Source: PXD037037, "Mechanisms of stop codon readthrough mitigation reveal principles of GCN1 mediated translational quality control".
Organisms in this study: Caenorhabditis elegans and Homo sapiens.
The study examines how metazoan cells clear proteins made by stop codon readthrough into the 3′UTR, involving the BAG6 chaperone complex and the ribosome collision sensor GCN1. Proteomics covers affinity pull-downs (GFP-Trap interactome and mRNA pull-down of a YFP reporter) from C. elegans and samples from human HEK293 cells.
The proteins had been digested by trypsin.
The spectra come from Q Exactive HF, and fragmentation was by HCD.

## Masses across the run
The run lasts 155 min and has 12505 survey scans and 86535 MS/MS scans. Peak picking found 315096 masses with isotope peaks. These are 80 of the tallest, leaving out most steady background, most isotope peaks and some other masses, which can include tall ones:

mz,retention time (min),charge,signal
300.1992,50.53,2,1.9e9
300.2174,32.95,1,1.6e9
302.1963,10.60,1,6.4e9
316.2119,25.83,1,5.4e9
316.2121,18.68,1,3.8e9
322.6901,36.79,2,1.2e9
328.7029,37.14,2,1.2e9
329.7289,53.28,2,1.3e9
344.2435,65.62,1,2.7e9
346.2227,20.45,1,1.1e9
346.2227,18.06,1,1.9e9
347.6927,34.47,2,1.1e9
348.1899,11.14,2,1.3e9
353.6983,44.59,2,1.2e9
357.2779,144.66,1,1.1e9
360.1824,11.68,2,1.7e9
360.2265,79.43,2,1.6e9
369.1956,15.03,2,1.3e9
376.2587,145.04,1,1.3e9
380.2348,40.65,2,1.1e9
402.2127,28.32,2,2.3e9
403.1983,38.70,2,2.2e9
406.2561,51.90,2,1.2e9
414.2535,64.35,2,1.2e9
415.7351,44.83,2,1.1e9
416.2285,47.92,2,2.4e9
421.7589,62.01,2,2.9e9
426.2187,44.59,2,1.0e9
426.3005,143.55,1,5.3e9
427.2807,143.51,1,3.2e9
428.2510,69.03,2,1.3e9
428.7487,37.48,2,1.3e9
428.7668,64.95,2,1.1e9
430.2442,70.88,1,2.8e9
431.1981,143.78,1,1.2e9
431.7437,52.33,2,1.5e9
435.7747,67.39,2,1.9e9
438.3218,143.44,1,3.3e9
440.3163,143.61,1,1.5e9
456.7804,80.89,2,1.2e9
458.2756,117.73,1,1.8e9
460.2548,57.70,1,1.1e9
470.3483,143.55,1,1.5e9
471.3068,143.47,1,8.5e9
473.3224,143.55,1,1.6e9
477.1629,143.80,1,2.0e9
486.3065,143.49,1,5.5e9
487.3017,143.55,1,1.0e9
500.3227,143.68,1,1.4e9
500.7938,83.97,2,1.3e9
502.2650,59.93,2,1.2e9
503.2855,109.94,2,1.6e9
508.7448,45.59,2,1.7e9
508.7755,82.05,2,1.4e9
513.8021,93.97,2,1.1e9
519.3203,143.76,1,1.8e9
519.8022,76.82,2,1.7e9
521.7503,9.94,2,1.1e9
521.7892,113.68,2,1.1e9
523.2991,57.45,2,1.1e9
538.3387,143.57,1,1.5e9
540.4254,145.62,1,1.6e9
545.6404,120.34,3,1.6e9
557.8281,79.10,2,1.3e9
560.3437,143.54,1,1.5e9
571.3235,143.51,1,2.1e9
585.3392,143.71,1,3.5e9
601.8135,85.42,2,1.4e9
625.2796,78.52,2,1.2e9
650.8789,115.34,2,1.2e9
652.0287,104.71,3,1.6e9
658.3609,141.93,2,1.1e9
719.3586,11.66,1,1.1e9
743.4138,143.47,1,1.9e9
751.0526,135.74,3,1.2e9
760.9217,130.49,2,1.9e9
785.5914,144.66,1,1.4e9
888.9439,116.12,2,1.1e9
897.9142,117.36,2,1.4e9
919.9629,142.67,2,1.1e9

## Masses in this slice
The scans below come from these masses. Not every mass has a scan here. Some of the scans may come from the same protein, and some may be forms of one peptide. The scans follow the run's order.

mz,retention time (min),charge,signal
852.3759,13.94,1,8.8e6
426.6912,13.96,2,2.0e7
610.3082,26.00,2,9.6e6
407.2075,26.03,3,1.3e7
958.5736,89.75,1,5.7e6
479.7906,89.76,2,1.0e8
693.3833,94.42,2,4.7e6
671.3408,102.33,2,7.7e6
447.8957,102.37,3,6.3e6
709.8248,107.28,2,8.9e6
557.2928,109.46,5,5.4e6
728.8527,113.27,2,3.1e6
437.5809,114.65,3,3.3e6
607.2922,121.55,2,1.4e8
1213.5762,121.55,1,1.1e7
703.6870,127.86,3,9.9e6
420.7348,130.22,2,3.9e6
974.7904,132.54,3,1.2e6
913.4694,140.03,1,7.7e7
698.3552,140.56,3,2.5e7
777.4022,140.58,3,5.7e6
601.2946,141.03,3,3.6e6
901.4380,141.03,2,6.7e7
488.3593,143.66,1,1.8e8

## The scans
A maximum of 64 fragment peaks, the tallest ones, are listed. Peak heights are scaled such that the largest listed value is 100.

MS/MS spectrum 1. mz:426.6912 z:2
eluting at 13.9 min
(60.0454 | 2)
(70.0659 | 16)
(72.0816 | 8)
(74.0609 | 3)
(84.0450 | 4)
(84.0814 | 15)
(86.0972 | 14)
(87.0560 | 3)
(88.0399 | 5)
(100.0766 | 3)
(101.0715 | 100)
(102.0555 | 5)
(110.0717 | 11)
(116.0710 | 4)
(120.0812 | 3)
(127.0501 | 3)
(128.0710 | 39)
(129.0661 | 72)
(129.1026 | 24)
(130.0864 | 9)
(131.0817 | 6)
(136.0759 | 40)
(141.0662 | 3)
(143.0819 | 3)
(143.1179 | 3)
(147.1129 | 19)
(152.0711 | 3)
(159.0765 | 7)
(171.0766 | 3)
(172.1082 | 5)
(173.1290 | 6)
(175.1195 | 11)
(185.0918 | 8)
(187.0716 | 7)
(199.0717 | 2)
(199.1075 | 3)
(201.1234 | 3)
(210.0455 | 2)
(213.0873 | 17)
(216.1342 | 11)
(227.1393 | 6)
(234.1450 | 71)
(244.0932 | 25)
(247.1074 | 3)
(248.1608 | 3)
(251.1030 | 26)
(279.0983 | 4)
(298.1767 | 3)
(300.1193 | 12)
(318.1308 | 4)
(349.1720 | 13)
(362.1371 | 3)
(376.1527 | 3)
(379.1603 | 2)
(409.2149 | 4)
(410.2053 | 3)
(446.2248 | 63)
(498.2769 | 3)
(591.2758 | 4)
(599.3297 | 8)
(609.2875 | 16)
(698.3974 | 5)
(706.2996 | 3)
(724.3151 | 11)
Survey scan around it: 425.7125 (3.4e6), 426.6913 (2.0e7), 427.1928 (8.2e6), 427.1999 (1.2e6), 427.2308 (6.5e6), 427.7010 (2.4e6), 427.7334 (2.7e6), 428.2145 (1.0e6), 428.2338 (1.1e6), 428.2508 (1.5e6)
ID: GADYPDSK 99%
Protein: Histidine acid phosphatase (pho-14, O17373)
Ion assignments:
147.1129: y1
234.1450: y2
349.1720: y3
446.2248: y4
609.2875: y5
724.3151: y6
129.0661: b2
244.0932: b3
129.1026: y1-H2O
130.0864: y1-NH3
216.1342: y2-H2O
591.2758: y5-H2O
706.2996: y6-H2O
101.0715: a2
159.0765: int AD-CO
185.0918: int PD-CO
187.0716: int AD
213.0873: int PD
251.1030: int DY-CO
279.0983: int DY
300.1193: int PDS
376.1527: int DYP
60.0454: imm(S)
70.0659: imm(P)
84.0814: imm(K-NH3)
88.0399: imm(D)
136.0759: imm(Y)

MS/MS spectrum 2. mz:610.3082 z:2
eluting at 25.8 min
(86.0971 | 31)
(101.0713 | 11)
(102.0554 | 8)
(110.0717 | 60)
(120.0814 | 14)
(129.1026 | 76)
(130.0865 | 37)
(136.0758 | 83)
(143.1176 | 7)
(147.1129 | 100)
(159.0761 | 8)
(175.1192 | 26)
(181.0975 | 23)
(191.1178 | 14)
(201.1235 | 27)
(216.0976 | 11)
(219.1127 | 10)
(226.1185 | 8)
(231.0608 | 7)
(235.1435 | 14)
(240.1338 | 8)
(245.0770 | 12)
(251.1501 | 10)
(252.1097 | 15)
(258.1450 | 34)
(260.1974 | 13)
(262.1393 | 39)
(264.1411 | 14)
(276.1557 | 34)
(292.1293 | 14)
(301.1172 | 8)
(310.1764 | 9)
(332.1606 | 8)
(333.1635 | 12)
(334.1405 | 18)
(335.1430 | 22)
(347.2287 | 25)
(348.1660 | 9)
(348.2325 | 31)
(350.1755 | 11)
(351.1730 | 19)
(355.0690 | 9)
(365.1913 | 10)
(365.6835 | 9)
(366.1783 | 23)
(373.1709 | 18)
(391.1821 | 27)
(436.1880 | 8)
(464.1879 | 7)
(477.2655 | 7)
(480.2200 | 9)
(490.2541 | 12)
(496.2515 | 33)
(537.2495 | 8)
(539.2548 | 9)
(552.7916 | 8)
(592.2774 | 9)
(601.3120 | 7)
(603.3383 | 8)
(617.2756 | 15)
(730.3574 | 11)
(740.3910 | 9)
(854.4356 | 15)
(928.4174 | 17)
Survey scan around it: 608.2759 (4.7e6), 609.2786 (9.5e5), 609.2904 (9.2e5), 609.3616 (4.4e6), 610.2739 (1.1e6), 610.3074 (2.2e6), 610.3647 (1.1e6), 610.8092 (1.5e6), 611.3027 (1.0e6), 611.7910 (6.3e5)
ID: DLHNHLVEDK 99%
Protein: Thioredoxin-related transmembrane protein 1 (dpy-11, G5EC91)
Ion assignments:
147.1129: y1
262.1393: y2
391.1821: y3
490.2541: y4
603.3383: y5
740.3910: y6
854.4356: y7
496.2515: y8++
552.7916: y9++
366.1783: b3
480.2200: b4
617.2756: b5
730.3574: b6
365.6835: b6++
537.2495: b9++
129.1026: y1-H2O
130.0865: y1-NH3
373.1709: y3-H2O
348.1660: b3-H2O
201.1235: a2
245.0770: int ED
251.1501: int LH
252.1097: int HN
365.1913: int LHN
86.0971: imm(L/I)
102.0554: imm(E)
110.0717: imm(H)

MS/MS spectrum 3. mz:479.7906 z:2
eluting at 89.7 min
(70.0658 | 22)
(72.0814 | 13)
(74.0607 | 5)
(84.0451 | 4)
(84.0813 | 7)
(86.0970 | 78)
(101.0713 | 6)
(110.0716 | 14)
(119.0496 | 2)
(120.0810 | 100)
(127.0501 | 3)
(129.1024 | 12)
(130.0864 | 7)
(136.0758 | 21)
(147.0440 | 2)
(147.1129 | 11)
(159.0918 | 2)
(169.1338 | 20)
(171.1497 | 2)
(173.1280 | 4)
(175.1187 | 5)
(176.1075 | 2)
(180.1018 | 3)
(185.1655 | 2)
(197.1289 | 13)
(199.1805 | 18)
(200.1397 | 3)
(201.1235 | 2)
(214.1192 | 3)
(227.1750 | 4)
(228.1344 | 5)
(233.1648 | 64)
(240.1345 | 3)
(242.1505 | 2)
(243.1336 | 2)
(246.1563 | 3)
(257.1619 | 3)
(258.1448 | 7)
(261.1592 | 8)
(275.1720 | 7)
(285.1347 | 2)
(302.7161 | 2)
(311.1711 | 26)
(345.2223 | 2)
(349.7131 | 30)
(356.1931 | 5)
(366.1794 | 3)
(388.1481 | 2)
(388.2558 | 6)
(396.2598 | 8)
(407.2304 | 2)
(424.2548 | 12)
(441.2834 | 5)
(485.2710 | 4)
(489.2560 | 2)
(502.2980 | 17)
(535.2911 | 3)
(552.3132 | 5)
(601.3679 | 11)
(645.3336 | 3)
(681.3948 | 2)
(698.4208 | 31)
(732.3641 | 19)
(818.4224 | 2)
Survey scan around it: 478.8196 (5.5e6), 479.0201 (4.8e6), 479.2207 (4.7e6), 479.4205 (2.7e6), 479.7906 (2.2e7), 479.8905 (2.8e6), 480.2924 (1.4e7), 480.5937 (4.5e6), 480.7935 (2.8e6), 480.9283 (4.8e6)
ID: FLPVNLQK 98%
Protein: Histidine acid phosphatase (pho-14, O17373)
Ion assignments:
147.1129: y1
275.1720: y2
388.2558: y3
502.2980: y4
601.3679: y5
698.4208: y6
349.7131: y6++
261.1592: b2
129.1024: y1-H2O
130.0864: y1-NH3
257.1619: y2-H2O
258.1448: y2-NH3
485.2710: y4-NH3
681.3948: y6-NH3
233.1648: a2
169.1338: int PV-CO
197.1289: int PV
200.1397: int NL-CO
214.1192: int VN
228.1344: int NL
242.1505: int LQ
311.1711: int PVN
356.1931: int NLQ
424.2548: int LPVN
552.3132: int PVNLQ
70.0658: imm(P)
72.0814: imm(V)
84.0451: imm(Q-NH3)
84.0813: imm(K-NH3)
86.0970: imm(L/I)
101.0713: imm(Q)
120.0810: imm(F)

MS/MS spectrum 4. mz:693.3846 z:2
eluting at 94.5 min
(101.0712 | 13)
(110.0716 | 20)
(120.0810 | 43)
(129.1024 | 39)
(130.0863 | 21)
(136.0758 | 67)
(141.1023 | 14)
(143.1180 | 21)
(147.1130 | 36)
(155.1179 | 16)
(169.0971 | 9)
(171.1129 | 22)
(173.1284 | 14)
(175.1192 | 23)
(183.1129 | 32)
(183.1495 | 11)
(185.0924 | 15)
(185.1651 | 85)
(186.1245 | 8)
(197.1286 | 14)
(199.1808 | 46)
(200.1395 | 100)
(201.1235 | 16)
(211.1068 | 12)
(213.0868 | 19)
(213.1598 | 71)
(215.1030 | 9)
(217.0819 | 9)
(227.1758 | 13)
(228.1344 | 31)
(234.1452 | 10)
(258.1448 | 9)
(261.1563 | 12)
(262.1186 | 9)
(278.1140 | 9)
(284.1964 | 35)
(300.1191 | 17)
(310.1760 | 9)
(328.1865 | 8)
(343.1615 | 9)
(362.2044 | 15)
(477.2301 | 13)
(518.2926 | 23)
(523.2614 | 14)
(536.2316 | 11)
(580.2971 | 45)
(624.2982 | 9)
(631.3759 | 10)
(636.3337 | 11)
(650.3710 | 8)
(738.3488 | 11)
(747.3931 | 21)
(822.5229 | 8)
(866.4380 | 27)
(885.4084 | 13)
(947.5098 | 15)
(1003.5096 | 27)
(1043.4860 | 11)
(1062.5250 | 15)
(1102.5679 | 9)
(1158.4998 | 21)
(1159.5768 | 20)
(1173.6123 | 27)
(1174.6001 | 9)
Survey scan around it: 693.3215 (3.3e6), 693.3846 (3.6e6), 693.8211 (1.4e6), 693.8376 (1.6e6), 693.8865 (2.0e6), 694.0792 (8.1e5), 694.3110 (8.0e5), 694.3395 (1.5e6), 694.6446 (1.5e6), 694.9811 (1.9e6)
ID: IVAVDEQIGNLSK 99%
Protein: Leucine-rich repeat protein soc-2 (soc-2, Q22875)
Ion assignments:
147.1130: y1
234.1452: y2
518.2926: y5
631.3759: y6
1003.5096: y9
1102.5679: y10
1173.6123: y11
213.1598: b2
284.1964: b3
129.1024: y1-H2O
130.0863: y1-NH3
185.1651: a2
101.0712: imm(Q)

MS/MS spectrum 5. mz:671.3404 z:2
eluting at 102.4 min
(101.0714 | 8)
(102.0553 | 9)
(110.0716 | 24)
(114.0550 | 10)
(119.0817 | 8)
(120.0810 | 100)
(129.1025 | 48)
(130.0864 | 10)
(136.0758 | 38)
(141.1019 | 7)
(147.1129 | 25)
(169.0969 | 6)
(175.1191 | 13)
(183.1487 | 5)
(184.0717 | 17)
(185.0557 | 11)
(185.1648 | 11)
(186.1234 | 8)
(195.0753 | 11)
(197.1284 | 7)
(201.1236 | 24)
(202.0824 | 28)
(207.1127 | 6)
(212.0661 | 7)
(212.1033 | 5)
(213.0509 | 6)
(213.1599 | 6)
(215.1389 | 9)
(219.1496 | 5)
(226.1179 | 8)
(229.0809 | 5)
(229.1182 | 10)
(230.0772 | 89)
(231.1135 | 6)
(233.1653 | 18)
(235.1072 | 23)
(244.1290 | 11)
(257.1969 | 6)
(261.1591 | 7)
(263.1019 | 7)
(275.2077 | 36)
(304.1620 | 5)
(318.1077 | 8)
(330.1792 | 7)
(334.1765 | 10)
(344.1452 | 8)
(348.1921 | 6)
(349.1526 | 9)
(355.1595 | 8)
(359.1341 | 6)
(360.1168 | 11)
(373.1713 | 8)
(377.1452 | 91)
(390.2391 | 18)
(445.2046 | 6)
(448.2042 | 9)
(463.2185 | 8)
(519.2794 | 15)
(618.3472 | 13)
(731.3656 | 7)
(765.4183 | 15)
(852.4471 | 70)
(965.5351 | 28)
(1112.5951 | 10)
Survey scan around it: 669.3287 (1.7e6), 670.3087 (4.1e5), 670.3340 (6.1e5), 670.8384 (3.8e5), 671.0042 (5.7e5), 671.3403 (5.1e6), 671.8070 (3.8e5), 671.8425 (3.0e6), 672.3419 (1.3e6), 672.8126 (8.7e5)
ID: NDFISFVEDKK 99%
Protein: Thioredoxin-related transmembrane protein 1 (dpy-11, G5EC91)
Ion assignments:
147.1129: y1
275.2077: y2
390.2391: y3
519.2794: y4
618.3472: y5
765.4183: y6
852.4471: y7
965.5351: y8
1112.5951: y9
230.0772: b2
377.1452: b3
129.1025: y1-H2O
130.0864: y1-NH3
257.1969: y2-H2O
212.0661: b2-H2O
213.0509: b2-NH3
359.1341: b3-H2O
360.1168: b3-NH3
202.0824: a2
349.1526: a3
201.1236: int IS
207.1127: int SF-CO
229.1182: int VE
233.1653: int FI-CO
235.1072: int SF
244.1290: int DK
261.1591: int FI
263.1019: int DF
330.1792: int FIS-H2O
334.1765: int SFV
344.1452: int VED
348.1921: int FIS
355.1595: int EDK-H2O
373.1713: int EDK
463.2185: int DFIS
102.0553: imm(E)
120.0810: imm(F)

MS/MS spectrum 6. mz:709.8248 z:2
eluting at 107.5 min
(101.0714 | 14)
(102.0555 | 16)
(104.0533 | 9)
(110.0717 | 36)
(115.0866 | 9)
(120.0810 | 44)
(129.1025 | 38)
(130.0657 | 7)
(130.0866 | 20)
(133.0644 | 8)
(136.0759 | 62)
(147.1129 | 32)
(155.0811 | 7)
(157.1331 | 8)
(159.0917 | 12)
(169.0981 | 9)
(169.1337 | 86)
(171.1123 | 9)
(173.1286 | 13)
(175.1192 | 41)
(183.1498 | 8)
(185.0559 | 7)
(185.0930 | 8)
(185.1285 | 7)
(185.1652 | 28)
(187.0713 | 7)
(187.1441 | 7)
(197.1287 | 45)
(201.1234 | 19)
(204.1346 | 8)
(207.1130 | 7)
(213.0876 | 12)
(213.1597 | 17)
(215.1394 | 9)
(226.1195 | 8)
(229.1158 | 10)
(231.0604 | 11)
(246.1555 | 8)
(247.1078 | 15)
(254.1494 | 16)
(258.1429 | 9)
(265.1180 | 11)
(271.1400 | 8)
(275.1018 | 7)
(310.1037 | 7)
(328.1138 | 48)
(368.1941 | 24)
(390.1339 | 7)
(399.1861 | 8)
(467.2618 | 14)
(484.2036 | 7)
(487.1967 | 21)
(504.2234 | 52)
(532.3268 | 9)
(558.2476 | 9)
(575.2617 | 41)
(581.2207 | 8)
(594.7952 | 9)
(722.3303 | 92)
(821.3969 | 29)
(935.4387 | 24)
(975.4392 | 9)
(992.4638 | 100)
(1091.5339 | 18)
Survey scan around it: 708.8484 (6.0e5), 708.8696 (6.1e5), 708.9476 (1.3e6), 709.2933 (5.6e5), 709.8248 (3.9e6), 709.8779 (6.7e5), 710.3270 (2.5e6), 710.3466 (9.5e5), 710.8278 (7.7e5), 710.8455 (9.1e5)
ID: none found

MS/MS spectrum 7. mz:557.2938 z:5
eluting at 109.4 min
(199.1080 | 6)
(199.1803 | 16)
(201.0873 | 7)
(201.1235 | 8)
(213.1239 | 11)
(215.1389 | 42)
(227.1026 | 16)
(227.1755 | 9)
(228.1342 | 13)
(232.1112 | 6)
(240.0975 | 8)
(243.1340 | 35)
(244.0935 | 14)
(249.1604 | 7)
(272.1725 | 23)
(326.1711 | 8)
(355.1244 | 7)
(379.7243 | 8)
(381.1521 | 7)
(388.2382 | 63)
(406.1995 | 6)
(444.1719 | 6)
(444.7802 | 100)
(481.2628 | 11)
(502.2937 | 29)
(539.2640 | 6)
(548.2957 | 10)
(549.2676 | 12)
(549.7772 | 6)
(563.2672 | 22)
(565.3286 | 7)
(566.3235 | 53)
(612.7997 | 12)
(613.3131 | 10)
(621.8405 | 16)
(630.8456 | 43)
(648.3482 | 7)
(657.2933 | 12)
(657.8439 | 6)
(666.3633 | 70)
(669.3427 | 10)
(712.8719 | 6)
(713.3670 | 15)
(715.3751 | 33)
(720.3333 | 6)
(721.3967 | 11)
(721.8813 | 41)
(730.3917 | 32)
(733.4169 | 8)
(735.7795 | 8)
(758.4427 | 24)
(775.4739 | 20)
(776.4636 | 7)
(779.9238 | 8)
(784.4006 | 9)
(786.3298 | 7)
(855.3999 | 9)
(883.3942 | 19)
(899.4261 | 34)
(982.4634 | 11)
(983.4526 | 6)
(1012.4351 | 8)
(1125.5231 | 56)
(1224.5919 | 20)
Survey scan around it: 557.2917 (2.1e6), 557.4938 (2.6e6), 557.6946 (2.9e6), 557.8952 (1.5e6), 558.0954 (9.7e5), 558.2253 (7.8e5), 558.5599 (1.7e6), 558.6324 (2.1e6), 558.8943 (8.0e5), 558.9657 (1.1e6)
ID: LEYLGHADPEVVQAEQDIPIHRPR 99%
Protein: Histidine acid phosphatase (pho-14, O17373)
Ion assignments:
272.1725: y2
565.3286: y4
775.4739: y6
388.2382: y6++
444.7802: y7++
502.2937: y8++
566.3235: y9++
630.8456: y10++
666.3633: y11++
730.3917: y12++
779.9238: y13++
243.1340: b2
406.1995: b3
713.3670: b6
784.4006: b7
899.4261: b8
1125.5231: b10
563.2672: b10++
1224.5919: b11
612.7997: b11++
758.4427: y6-NH3
379.7243: y6-NH3++
621.8405: y10-H2O++
657.8439: y11-NH3++
721.8813: y12-NH3++
215.1389: a2
199.1080: int PE-CO
201.0873: int AE
227.1026: int PE
228.1342: int VQ
244.0935: int QD
326.1711: int PEV
381.1521: int GHAD
444.1719: int AEQD

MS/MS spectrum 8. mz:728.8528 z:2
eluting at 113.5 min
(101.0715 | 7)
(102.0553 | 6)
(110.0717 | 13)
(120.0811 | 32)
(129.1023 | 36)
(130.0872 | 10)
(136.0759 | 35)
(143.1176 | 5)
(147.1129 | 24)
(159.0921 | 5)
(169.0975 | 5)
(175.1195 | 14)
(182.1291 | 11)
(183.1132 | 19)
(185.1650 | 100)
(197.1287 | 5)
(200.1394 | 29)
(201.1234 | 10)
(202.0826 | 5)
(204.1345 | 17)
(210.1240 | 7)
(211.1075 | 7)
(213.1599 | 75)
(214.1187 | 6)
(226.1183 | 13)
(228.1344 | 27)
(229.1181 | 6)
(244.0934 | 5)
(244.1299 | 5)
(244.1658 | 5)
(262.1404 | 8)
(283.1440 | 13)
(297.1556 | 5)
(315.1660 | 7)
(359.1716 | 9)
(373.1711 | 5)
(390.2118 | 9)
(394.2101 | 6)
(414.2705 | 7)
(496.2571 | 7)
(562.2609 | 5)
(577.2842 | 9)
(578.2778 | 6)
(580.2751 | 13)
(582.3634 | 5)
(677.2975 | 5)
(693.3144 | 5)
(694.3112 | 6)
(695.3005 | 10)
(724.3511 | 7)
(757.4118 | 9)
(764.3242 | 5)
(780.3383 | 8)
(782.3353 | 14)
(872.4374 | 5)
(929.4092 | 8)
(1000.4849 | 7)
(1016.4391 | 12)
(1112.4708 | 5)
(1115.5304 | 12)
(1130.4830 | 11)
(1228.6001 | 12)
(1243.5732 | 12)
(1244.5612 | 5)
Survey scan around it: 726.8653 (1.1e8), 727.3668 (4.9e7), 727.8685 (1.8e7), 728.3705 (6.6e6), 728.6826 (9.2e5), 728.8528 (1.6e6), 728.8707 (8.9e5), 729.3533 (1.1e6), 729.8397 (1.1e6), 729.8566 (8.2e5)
ID: DKNDFISFVEDK 90%
Protein: Thioredoxin-related transmembrane protein 1 (dpy-11, G5EC91)
Ion assignments:
147.1129: y1
262.1404: y2
724.3511: y6
244.1299: b2
129.1023: y1-H2O
130.0872: y1-NH3
373.1711: y3-H2O
226.1183: b2-H2O
102.0553: imm(E)
120.0811: imm(F)

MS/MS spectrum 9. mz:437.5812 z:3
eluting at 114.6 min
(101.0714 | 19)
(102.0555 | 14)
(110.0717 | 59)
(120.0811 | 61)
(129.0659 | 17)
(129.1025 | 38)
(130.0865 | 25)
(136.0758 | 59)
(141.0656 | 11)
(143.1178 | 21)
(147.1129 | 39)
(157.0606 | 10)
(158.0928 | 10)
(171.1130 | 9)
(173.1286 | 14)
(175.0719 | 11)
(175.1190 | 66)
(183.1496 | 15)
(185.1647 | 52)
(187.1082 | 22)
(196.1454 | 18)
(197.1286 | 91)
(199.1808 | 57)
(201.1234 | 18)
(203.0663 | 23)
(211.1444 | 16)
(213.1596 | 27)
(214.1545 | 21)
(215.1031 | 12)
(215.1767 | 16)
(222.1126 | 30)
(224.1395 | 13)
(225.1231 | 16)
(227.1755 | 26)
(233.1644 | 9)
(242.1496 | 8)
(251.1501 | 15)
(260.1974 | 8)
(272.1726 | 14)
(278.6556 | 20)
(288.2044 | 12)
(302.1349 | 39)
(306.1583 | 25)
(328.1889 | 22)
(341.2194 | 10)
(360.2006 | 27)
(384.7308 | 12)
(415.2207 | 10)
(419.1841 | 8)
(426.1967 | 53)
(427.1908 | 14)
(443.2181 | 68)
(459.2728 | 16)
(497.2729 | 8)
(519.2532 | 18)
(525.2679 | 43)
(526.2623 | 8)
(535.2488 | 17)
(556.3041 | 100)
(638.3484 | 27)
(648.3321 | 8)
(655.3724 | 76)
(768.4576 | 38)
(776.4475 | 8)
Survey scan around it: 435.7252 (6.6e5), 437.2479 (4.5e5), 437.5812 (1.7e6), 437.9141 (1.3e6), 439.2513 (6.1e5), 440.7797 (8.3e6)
ID: QLSDVLVLHMR 99%
Protein: DNA replication licensing factor mcm-6 (mcm-6, P34647)
Ion assignments:
175.1190: y1
306.1583: y2
443.2181: y3
222.1126: y3++
556.3041: y4
278.6556: y4++
655.3724: y5
328.1889: y5++
768.4576: y6
384.7308: y6++
242.1496: b2
158.0928: y1-NH3
224.1395: b2-H2O
225.1231: b2-NH3
426.1967: b4-H2O
525.2679: b5-H2O
638.3484: b6-H2O
101.0714: a1
214.1545: a2
173.1286: int LS-CO
175.0719: int SD-CO
185.1647: int VL-CO
187.1082: int DV-CO
201.1234: int LS
203.0663: int SD
213.1596: int VL
215.1031: int DV
251.1501: int LH
302.1349: int SDV
415.2207: int LSDV
110.0717: imm(H)

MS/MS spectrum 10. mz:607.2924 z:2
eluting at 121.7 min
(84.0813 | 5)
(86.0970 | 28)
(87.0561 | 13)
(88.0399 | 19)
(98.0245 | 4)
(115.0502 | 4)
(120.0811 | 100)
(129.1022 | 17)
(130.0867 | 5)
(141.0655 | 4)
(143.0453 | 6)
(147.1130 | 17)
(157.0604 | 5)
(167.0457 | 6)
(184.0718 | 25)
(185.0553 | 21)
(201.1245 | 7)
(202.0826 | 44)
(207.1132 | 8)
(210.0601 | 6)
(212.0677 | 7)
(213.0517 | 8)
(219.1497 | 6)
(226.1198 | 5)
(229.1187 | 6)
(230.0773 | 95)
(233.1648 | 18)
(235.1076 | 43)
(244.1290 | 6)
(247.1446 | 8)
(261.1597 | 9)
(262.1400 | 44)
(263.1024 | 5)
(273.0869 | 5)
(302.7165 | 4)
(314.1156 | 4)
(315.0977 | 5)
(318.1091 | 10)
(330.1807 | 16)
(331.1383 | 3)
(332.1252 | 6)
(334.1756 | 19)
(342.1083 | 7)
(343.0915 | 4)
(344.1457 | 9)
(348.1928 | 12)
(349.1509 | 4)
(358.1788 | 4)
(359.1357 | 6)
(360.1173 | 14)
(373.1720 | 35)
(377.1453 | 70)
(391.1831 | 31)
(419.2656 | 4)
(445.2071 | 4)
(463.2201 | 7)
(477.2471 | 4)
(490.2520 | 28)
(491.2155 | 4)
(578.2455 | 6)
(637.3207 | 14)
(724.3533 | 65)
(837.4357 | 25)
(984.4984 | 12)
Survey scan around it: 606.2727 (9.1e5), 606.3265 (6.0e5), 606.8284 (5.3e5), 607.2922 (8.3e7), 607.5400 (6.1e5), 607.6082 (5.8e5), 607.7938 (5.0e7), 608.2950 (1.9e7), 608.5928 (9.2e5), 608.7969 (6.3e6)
Relative to scan 5, this peptide measures about 128.10 Da lighter. Recurring here: scan 5's b2, b3 and y1. Shifted by that mass: that scan's y3 to 262.1400 (y2 here), y4 to 391.1831 (y3 here), y5 to 490.2520 (y4 here), y6 to 637.3207 (y5 here), y7 to 724.3533 (y6 here).
ID: NDFISFVEDK 99%
Protein: Thioredoxin-related transmembrane protein 1 (dpy-11, G5EC91)
Ion assignments:
147.1130: y1
262.1400: y2
391.1831: y3
490.2520: y4
637.3207: y5
724.3533: y6
837.4357: y7
984.4984: y8
230.0773: b2
377.1453: b3
129.1022: y1-H2O
130.0867: y1-NH3
244.1290: y2-H2O
373.1720: y3-H2O
212.0677: b2-H2O
213.0517: b2-NH3
359.1357: b3-H2O
360.1173: b3-NH3
87.0561: a1
202.0826: a2
349.1509: a3
201.1245: int IS
207.1132: int SF-CO
219.1497: int FV-CO
229.1187: int VE
233.1648: int FI-CO
235.1076: int SF
247.1446: int FV
261.1597: int FI
263.1024: int DF
330.1807: int FIS-H2O
334.1756: int SFV
344.1457: int VED
348.1928: int FIS
463.2201: int DFIS
491.2155: int FVED
84.0813: imm(K-NH3)
86.0970: imm(L/I)
88.0399: imm(D)
120.0811: imm(F)

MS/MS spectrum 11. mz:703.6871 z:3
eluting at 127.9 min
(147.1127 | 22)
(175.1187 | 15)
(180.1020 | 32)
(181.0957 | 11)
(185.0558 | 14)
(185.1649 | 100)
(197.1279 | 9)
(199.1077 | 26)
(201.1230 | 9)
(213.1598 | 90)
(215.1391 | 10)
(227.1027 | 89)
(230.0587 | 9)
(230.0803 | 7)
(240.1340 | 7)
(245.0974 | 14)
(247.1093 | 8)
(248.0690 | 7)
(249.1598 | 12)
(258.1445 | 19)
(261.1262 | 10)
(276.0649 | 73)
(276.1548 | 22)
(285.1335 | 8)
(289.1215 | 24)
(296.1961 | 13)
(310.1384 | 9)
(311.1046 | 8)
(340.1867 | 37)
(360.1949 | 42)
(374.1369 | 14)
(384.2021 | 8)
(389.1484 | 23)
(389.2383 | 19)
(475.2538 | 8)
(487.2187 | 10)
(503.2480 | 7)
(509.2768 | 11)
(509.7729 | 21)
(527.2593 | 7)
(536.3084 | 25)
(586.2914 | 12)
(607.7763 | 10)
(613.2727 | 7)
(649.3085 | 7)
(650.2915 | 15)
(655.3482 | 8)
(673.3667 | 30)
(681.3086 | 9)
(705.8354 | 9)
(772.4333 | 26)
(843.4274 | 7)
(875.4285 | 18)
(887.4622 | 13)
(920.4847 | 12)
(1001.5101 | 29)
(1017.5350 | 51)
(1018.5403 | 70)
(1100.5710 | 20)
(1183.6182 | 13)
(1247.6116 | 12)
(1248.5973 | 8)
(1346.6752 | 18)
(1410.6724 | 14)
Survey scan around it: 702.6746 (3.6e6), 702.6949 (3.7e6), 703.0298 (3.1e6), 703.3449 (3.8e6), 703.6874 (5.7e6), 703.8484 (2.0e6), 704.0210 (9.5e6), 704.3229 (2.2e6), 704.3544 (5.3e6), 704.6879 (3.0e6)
ID: VIM(+15.99)PEIYM(+15.99)VNDVHFIEK 99%
Protein: Histidine acid phosphatase (pho-14, O17373)
Ion assignments:
147.1127: y1
276.1548: y2
389.2383: y3
536.3084: y4
673.3667: y5
772.4333: y6
887.4622: y7
1001.5101: y8
1100.5710: y9
1247.6116: y10
1410.6724: y11
705.8354: y11++
875.4285: y14++
213.1598: b2
360.1949: b3
586.2914: b5
258.1445: y2-H2O
1183.6182: y10-CH4SO
1346.6752: y11-CH4SO
843.4274: y14-CH4SO++
296.1961: b3-CH4SO
185.1649: a2
340.1867: int PEI
374.1369: int M(+15.99)PE
384.2021: int VHF
487.2187: int IM(+15.99)PE
503.2480: int PEIY
527.2593: int HFIE

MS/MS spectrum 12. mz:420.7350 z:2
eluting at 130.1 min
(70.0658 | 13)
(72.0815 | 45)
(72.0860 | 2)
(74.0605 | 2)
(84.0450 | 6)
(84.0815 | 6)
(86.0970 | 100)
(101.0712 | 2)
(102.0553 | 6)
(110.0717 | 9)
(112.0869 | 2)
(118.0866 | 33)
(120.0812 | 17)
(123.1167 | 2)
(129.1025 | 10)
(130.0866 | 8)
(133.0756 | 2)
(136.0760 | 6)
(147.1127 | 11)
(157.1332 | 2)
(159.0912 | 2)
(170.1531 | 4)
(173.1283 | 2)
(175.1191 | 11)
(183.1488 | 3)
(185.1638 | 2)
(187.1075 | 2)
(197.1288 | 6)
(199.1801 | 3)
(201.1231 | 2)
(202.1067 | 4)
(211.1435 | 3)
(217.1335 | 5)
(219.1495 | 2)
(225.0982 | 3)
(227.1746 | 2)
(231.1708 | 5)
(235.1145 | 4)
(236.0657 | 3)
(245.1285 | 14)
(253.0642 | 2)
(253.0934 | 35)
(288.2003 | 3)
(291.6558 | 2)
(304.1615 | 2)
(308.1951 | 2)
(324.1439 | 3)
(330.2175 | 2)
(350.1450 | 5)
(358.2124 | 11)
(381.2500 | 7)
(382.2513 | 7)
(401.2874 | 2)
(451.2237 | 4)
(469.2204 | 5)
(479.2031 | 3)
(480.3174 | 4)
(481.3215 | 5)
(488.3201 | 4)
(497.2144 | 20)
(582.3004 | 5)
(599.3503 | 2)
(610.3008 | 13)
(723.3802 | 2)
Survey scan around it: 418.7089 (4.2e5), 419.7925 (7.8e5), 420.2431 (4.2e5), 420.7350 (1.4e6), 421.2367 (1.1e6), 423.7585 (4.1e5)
ID: DHPFLLV 95%
Protein: SMB domain-containing protein (sbsp-1, O18003)
Ion assignments:
118.0866: y1
231.1708: y2
253.0934: b2
350.1450: b3
497.2144: b4
610.3008: b5
723.3802: b6
479.2031: b4-H2O
225.0982: a2
469.2204: a4
582.3004: a5
199.1801: int LL-CO
217.1335: int PF-CO
227.1746: int LL
245.1285: int PF
358.2124: int PFL
70.0658: imm(P)
72.0815: imm(V)
86.0970: imm(L/I)
110.0717: imm(H)
120.0812: imm(F)

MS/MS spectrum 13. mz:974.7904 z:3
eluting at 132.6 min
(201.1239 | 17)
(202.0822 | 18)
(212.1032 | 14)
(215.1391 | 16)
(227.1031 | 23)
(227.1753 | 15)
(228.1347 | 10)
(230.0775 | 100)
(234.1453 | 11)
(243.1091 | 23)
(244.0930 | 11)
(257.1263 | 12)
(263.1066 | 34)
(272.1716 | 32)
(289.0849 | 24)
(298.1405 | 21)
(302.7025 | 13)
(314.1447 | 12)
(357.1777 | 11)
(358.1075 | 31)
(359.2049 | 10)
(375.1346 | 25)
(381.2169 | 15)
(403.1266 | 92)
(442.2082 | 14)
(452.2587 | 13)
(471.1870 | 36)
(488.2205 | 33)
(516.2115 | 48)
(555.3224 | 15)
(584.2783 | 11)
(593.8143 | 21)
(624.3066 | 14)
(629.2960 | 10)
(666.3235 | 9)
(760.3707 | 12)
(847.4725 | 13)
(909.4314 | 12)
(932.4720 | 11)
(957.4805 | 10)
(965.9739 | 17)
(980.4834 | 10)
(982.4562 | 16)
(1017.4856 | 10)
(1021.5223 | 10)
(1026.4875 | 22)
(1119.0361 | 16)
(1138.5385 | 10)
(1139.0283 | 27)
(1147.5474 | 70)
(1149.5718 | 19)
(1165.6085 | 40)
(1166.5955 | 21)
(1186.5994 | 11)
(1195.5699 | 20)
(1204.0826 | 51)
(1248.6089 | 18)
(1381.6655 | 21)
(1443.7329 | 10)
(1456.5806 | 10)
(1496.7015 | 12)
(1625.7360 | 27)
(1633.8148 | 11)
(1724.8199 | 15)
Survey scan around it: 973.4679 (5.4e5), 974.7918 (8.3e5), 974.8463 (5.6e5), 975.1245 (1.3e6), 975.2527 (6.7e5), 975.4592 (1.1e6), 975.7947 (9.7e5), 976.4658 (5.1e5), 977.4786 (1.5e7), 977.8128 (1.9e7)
ID: (+42.01)-MDNIIGGQAQQVEDTDGTRVQNEFSK 99%
Protein: DNA replication licensing factor mcm-6 (mcm-6, P34647)
Ion assignments:
234.1453: y2
381.2169: y3
624.3066: y5
1165.6085: y10
1381.6655: y12
1496.7015: y13
1625.7360: y14
1724.8199: y15
1026.4875: y18++
1119.0361: y20++
1147.5474: y21++
1204.0826: y22++
289.0849: b2
403.1266: b3
516.2115: b4
629.2960: b5
982.4562: y17-NH3++
1017.4856: y18-H2O++
1138.5385: y21-H2O++
1139.0283: y21-NH3++
1195.5699: y22-NH3++
375.1346: a3
488.2205: a4
202.0822: int DN-CO
227.1753: int II
228.1347: int NI
230.0775: int DN
243.1091: int QN
244.0930: int NE
257.1263: int QQ
314.1447: int GGQA
357.1777: int QVE

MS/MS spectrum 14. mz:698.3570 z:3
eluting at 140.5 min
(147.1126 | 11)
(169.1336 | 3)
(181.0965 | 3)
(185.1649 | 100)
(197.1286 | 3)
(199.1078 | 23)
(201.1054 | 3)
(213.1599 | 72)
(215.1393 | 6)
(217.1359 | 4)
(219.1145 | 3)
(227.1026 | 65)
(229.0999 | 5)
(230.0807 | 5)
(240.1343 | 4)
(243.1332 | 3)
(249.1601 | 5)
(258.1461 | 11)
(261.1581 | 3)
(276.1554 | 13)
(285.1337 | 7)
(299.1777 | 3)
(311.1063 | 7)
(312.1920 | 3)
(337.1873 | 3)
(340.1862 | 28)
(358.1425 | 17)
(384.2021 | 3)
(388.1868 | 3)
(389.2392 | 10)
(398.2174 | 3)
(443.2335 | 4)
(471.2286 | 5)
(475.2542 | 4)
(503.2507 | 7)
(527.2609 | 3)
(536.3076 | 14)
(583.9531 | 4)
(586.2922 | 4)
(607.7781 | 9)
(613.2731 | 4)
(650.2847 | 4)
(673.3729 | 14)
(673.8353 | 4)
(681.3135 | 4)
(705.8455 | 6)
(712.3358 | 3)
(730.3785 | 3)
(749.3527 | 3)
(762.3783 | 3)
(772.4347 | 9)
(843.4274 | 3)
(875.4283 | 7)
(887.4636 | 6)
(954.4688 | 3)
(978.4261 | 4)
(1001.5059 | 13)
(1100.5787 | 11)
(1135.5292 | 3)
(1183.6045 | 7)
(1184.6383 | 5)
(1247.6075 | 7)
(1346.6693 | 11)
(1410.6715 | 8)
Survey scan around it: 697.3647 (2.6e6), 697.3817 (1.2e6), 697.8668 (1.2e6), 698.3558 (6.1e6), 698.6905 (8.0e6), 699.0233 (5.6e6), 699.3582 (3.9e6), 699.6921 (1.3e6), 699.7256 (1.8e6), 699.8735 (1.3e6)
Against scan 11, this peptide measures about 15.99 Da lighter. Shared peaks include that scan's y6, y7, y8, y9, y10, y11, y11++ and y14++.
ID: VIMPEIYM(+15.99)VNDVHFIEK 99%
Protein: Histidine acid phosphatase (pho-14, O17373)
Ion assignments:
147.1126: y1
276.1554: y2
389.2392: y3
536.3076: y4
673.3729: y5
337.1873: y5++
772.4347: y6
887.4636: y7
1001.5059: y8
1100.5787: y9
1247.6075: y10
1410.6715: y11
705.8455: y11++
762.3783: y12++
875.4283: y14++
583.9531: y14+++
213.1599: b2
258.1461: y2-H2O
1183.6045: y10-CH4SO
1346.6693: y11-CH4SO
730.3785: y12-CH4SO++
843.4274: y14-CH4SO++
185.1649: a2
199.1078: int PE-CO
201.1054: int MP-CO
215.1393: int EI-CO
227.1026: int PE
229.0999: int MP
243.1332: int EI
261.1581: int FI
285.1337: int HF
311.1063: int YM(+15.99)
340.1862: int PEI
358.1425: int MPE
384.2021: int VHF
398.2174: int HFI
471.2286: int IMPE
503.2507: int PEIY
527.2609: int HFIE
650.2847: int PEIYM(+15.99)
749.3527: int PEIYM(+15.99)V

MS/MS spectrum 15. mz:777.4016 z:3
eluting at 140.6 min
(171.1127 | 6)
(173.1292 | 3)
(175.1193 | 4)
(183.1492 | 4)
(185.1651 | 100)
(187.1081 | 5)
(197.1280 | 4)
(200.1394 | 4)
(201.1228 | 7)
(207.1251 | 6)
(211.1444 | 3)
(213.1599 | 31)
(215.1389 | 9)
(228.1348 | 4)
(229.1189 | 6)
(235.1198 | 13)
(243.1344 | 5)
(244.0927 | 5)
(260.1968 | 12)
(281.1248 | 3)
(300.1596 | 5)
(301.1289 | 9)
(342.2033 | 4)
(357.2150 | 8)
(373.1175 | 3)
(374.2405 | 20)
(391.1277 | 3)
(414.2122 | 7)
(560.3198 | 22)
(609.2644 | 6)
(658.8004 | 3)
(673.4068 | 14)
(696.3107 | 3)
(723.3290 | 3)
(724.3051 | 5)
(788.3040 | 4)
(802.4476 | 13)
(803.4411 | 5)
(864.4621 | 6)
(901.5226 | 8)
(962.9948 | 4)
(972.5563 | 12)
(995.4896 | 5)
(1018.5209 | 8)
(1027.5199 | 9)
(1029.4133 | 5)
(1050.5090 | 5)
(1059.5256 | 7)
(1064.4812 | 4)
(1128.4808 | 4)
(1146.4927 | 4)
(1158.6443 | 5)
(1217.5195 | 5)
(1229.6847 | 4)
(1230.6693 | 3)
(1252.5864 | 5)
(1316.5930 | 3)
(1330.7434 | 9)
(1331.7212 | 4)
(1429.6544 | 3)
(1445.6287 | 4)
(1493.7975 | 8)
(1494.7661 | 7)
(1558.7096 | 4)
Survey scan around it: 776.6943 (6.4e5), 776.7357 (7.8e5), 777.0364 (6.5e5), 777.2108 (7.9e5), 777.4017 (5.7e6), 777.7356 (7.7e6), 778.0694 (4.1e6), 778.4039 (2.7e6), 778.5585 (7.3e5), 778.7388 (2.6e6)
ID: VIEGGM(+15.99)PHYTASVAVELWNLK 99%
Protein: Histidine acid phosphatase (pho-14, O17373)
Ion assignments:
260.1968: y2
374.2405: y3
560.3198: y4
673.4068: y5
802.4476: y6
901.5226: y7
972.5563: y8
1158.6443: y10
1229.6847: y11
1330.7434: y12
1493.7975: y13
864.4621: y15++
1059.5256: y19++
213.1599: b2
342.2033: b3
1429.6544: b14
357.2150: y3-NH3
1027.5199: y19-CH4SO++
1050.5090: y19-H2O++
185.1651: a2
171.1127: int VA
187.1081: int SV
200.1394: int NL-CO
201.1228: int VE-CO
207.1251: int PH-CO
215.1389: int IE-CO
228.1348: int NL
229.1189: int VE
235.1198: int PH
243.1344: int IE
244.0927: int EGG
301.1289: int HY
391.1277: int EGGM(+15.99)
414.2122: int LWN

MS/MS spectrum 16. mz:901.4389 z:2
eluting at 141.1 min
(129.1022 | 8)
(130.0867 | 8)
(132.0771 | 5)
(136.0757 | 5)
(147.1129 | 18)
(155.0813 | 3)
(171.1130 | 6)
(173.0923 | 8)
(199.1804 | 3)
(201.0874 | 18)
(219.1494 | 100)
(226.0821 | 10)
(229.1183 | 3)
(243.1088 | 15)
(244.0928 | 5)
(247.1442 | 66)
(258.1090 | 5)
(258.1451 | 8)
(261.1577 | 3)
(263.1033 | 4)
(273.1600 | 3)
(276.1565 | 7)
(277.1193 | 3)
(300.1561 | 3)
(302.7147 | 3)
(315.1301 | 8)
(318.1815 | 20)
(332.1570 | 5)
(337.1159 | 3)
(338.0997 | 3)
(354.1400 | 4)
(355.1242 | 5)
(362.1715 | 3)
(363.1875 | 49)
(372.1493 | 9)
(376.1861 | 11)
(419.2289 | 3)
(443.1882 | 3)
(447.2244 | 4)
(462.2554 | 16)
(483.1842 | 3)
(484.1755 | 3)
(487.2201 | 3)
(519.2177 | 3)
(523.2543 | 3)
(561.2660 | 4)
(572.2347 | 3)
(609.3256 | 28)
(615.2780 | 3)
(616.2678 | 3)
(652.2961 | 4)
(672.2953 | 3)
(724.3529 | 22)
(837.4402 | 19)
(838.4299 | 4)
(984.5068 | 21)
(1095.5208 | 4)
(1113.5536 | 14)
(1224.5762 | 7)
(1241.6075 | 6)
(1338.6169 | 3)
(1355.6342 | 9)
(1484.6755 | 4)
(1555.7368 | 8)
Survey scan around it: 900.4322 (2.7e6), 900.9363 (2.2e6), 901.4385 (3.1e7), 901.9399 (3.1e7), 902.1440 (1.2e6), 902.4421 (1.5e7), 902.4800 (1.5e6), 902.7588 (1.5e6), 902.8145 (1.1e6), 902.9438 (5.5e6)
ID: FVAENQEFLDFVSEK 99%
Protein: Histidine acid phosphatase (pho-14, O17373)
Ion assignments:
147.1129: y1
276.1565: y2
363.1875: y3
462.2554: y4
609.3256: y5
724.3529: y6
837.4402: y7
984.5068: y8
1113.5536: y9
1241.6075: y10
1355.6342: y11
1484.6755: y12
1555.7368: y13
247.1442: b2
318.1815: b3
447.2244: b4
561.2660: b5
129.1022: y1-H2O
130.0867: y1-NH3
258.1451: y2-H2O
1224.5762: y10-NH3
1338.6169: y11-NH3
672.2953: b6-NH3
219.1494: a2
419.2289: a4
171.1130: int VA
173.0923: int AE-CO
201.0874: int AE
226.0821: int EN-H2O
229.1183: int LD
243.1088: int NQ
244.0928: int EN
258.1090: int QE
261.1577: int FL
263.1033: int DF
277.1193: int EF
300.1561: int VAE
315.1301: int AEN
354.1400: int ENQ-H2O
362.1715: int DFV
372.1493: int ENQ
376.1861: int FLD
443.1882: int AENQ
519.2177: int NQEF
523.2543: int FLDF

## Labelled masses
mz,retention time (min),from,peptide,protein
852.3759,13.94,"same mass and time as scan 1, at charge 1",GADYPDSK,pho-14
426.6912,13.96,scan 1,GADYPDSK,pho-14
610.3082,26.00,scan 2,DLHNHLVEDK,dpy-11
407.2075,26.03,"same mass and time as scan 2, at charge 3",DLHNHLVEDK,dpy-11
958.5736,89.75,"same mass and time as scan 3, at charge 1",FLPVNLQK,pho-14
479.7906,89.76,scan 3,FLPVNLQK,pho-14
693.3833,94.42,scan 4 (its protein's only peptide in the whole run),IVAVDEQIGNLSK,soc-2 (rests on one peptide)
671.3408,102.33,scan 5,NDFISFVEDKK,dpy-11
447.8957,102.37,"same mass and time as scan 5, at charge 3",NDFISFVEDKK,dpy-11
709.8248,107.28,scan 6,unknown,-
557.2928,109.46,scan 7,LEYLGHADPEVVQAEQDIPIHRPR,pho-14
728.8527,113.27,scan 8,DKNDFISFVEDK,dpy-11
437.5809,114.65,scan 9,QLSDVLVLHMR,mcm-6
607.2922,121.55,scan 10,NDFISFVEDK,dpy-11
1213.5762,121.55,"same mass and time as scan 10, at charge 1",NDFISFVEDK,dpy-11
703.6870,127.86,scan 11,VIM(+15.99)PEIYM(+15.99)VNDVHFIEK,pho-14
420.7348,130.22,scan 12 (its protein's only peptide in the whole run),DHPFLLV,sbsp-1 (rests on one peptide)
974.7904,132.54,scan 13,(+42.01)-MDNIIGGQAQQVEDTDGTRVQNEFSK,mcm-6
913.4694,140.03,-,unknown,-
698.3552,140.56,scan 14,VIMPEIYM(+15.99)VNDVHFIEK,pho-14
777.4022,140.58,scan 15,VIEGGM(+15.99)PHYTASVAVELWNLK,pho-14
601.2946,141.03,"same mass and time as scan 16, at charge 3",FVAENQEFLDFVSEK,pho-14
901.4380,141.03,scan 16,FVAENQEFLDFVSEK,pho-14
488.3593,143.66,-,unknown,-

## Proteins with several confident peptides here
- Scans 1, 3, 7, 11, 14, 15 and 16: 6 peptides of Histidine acid phosphatase (pho-14, O17373). These scans cover residues 17-40, 154-161, 208-222, 227-243, 346-366 and 413-420 of its 440 residues.
- Scans 2, 5, 8 and 10: 4 peptides of Thioredoxin-related transmembrane protein 1 (dpy-11, G5EC91). These scans cover residues 114-126 and 159-168 of its 246 residues.
- Scans 9 and 13: 2 peptides of DNA replication licensing factor mcm-6 (mcm-6, P34647). These scans cover residues 1-26 and 720-730 of its 810 residues.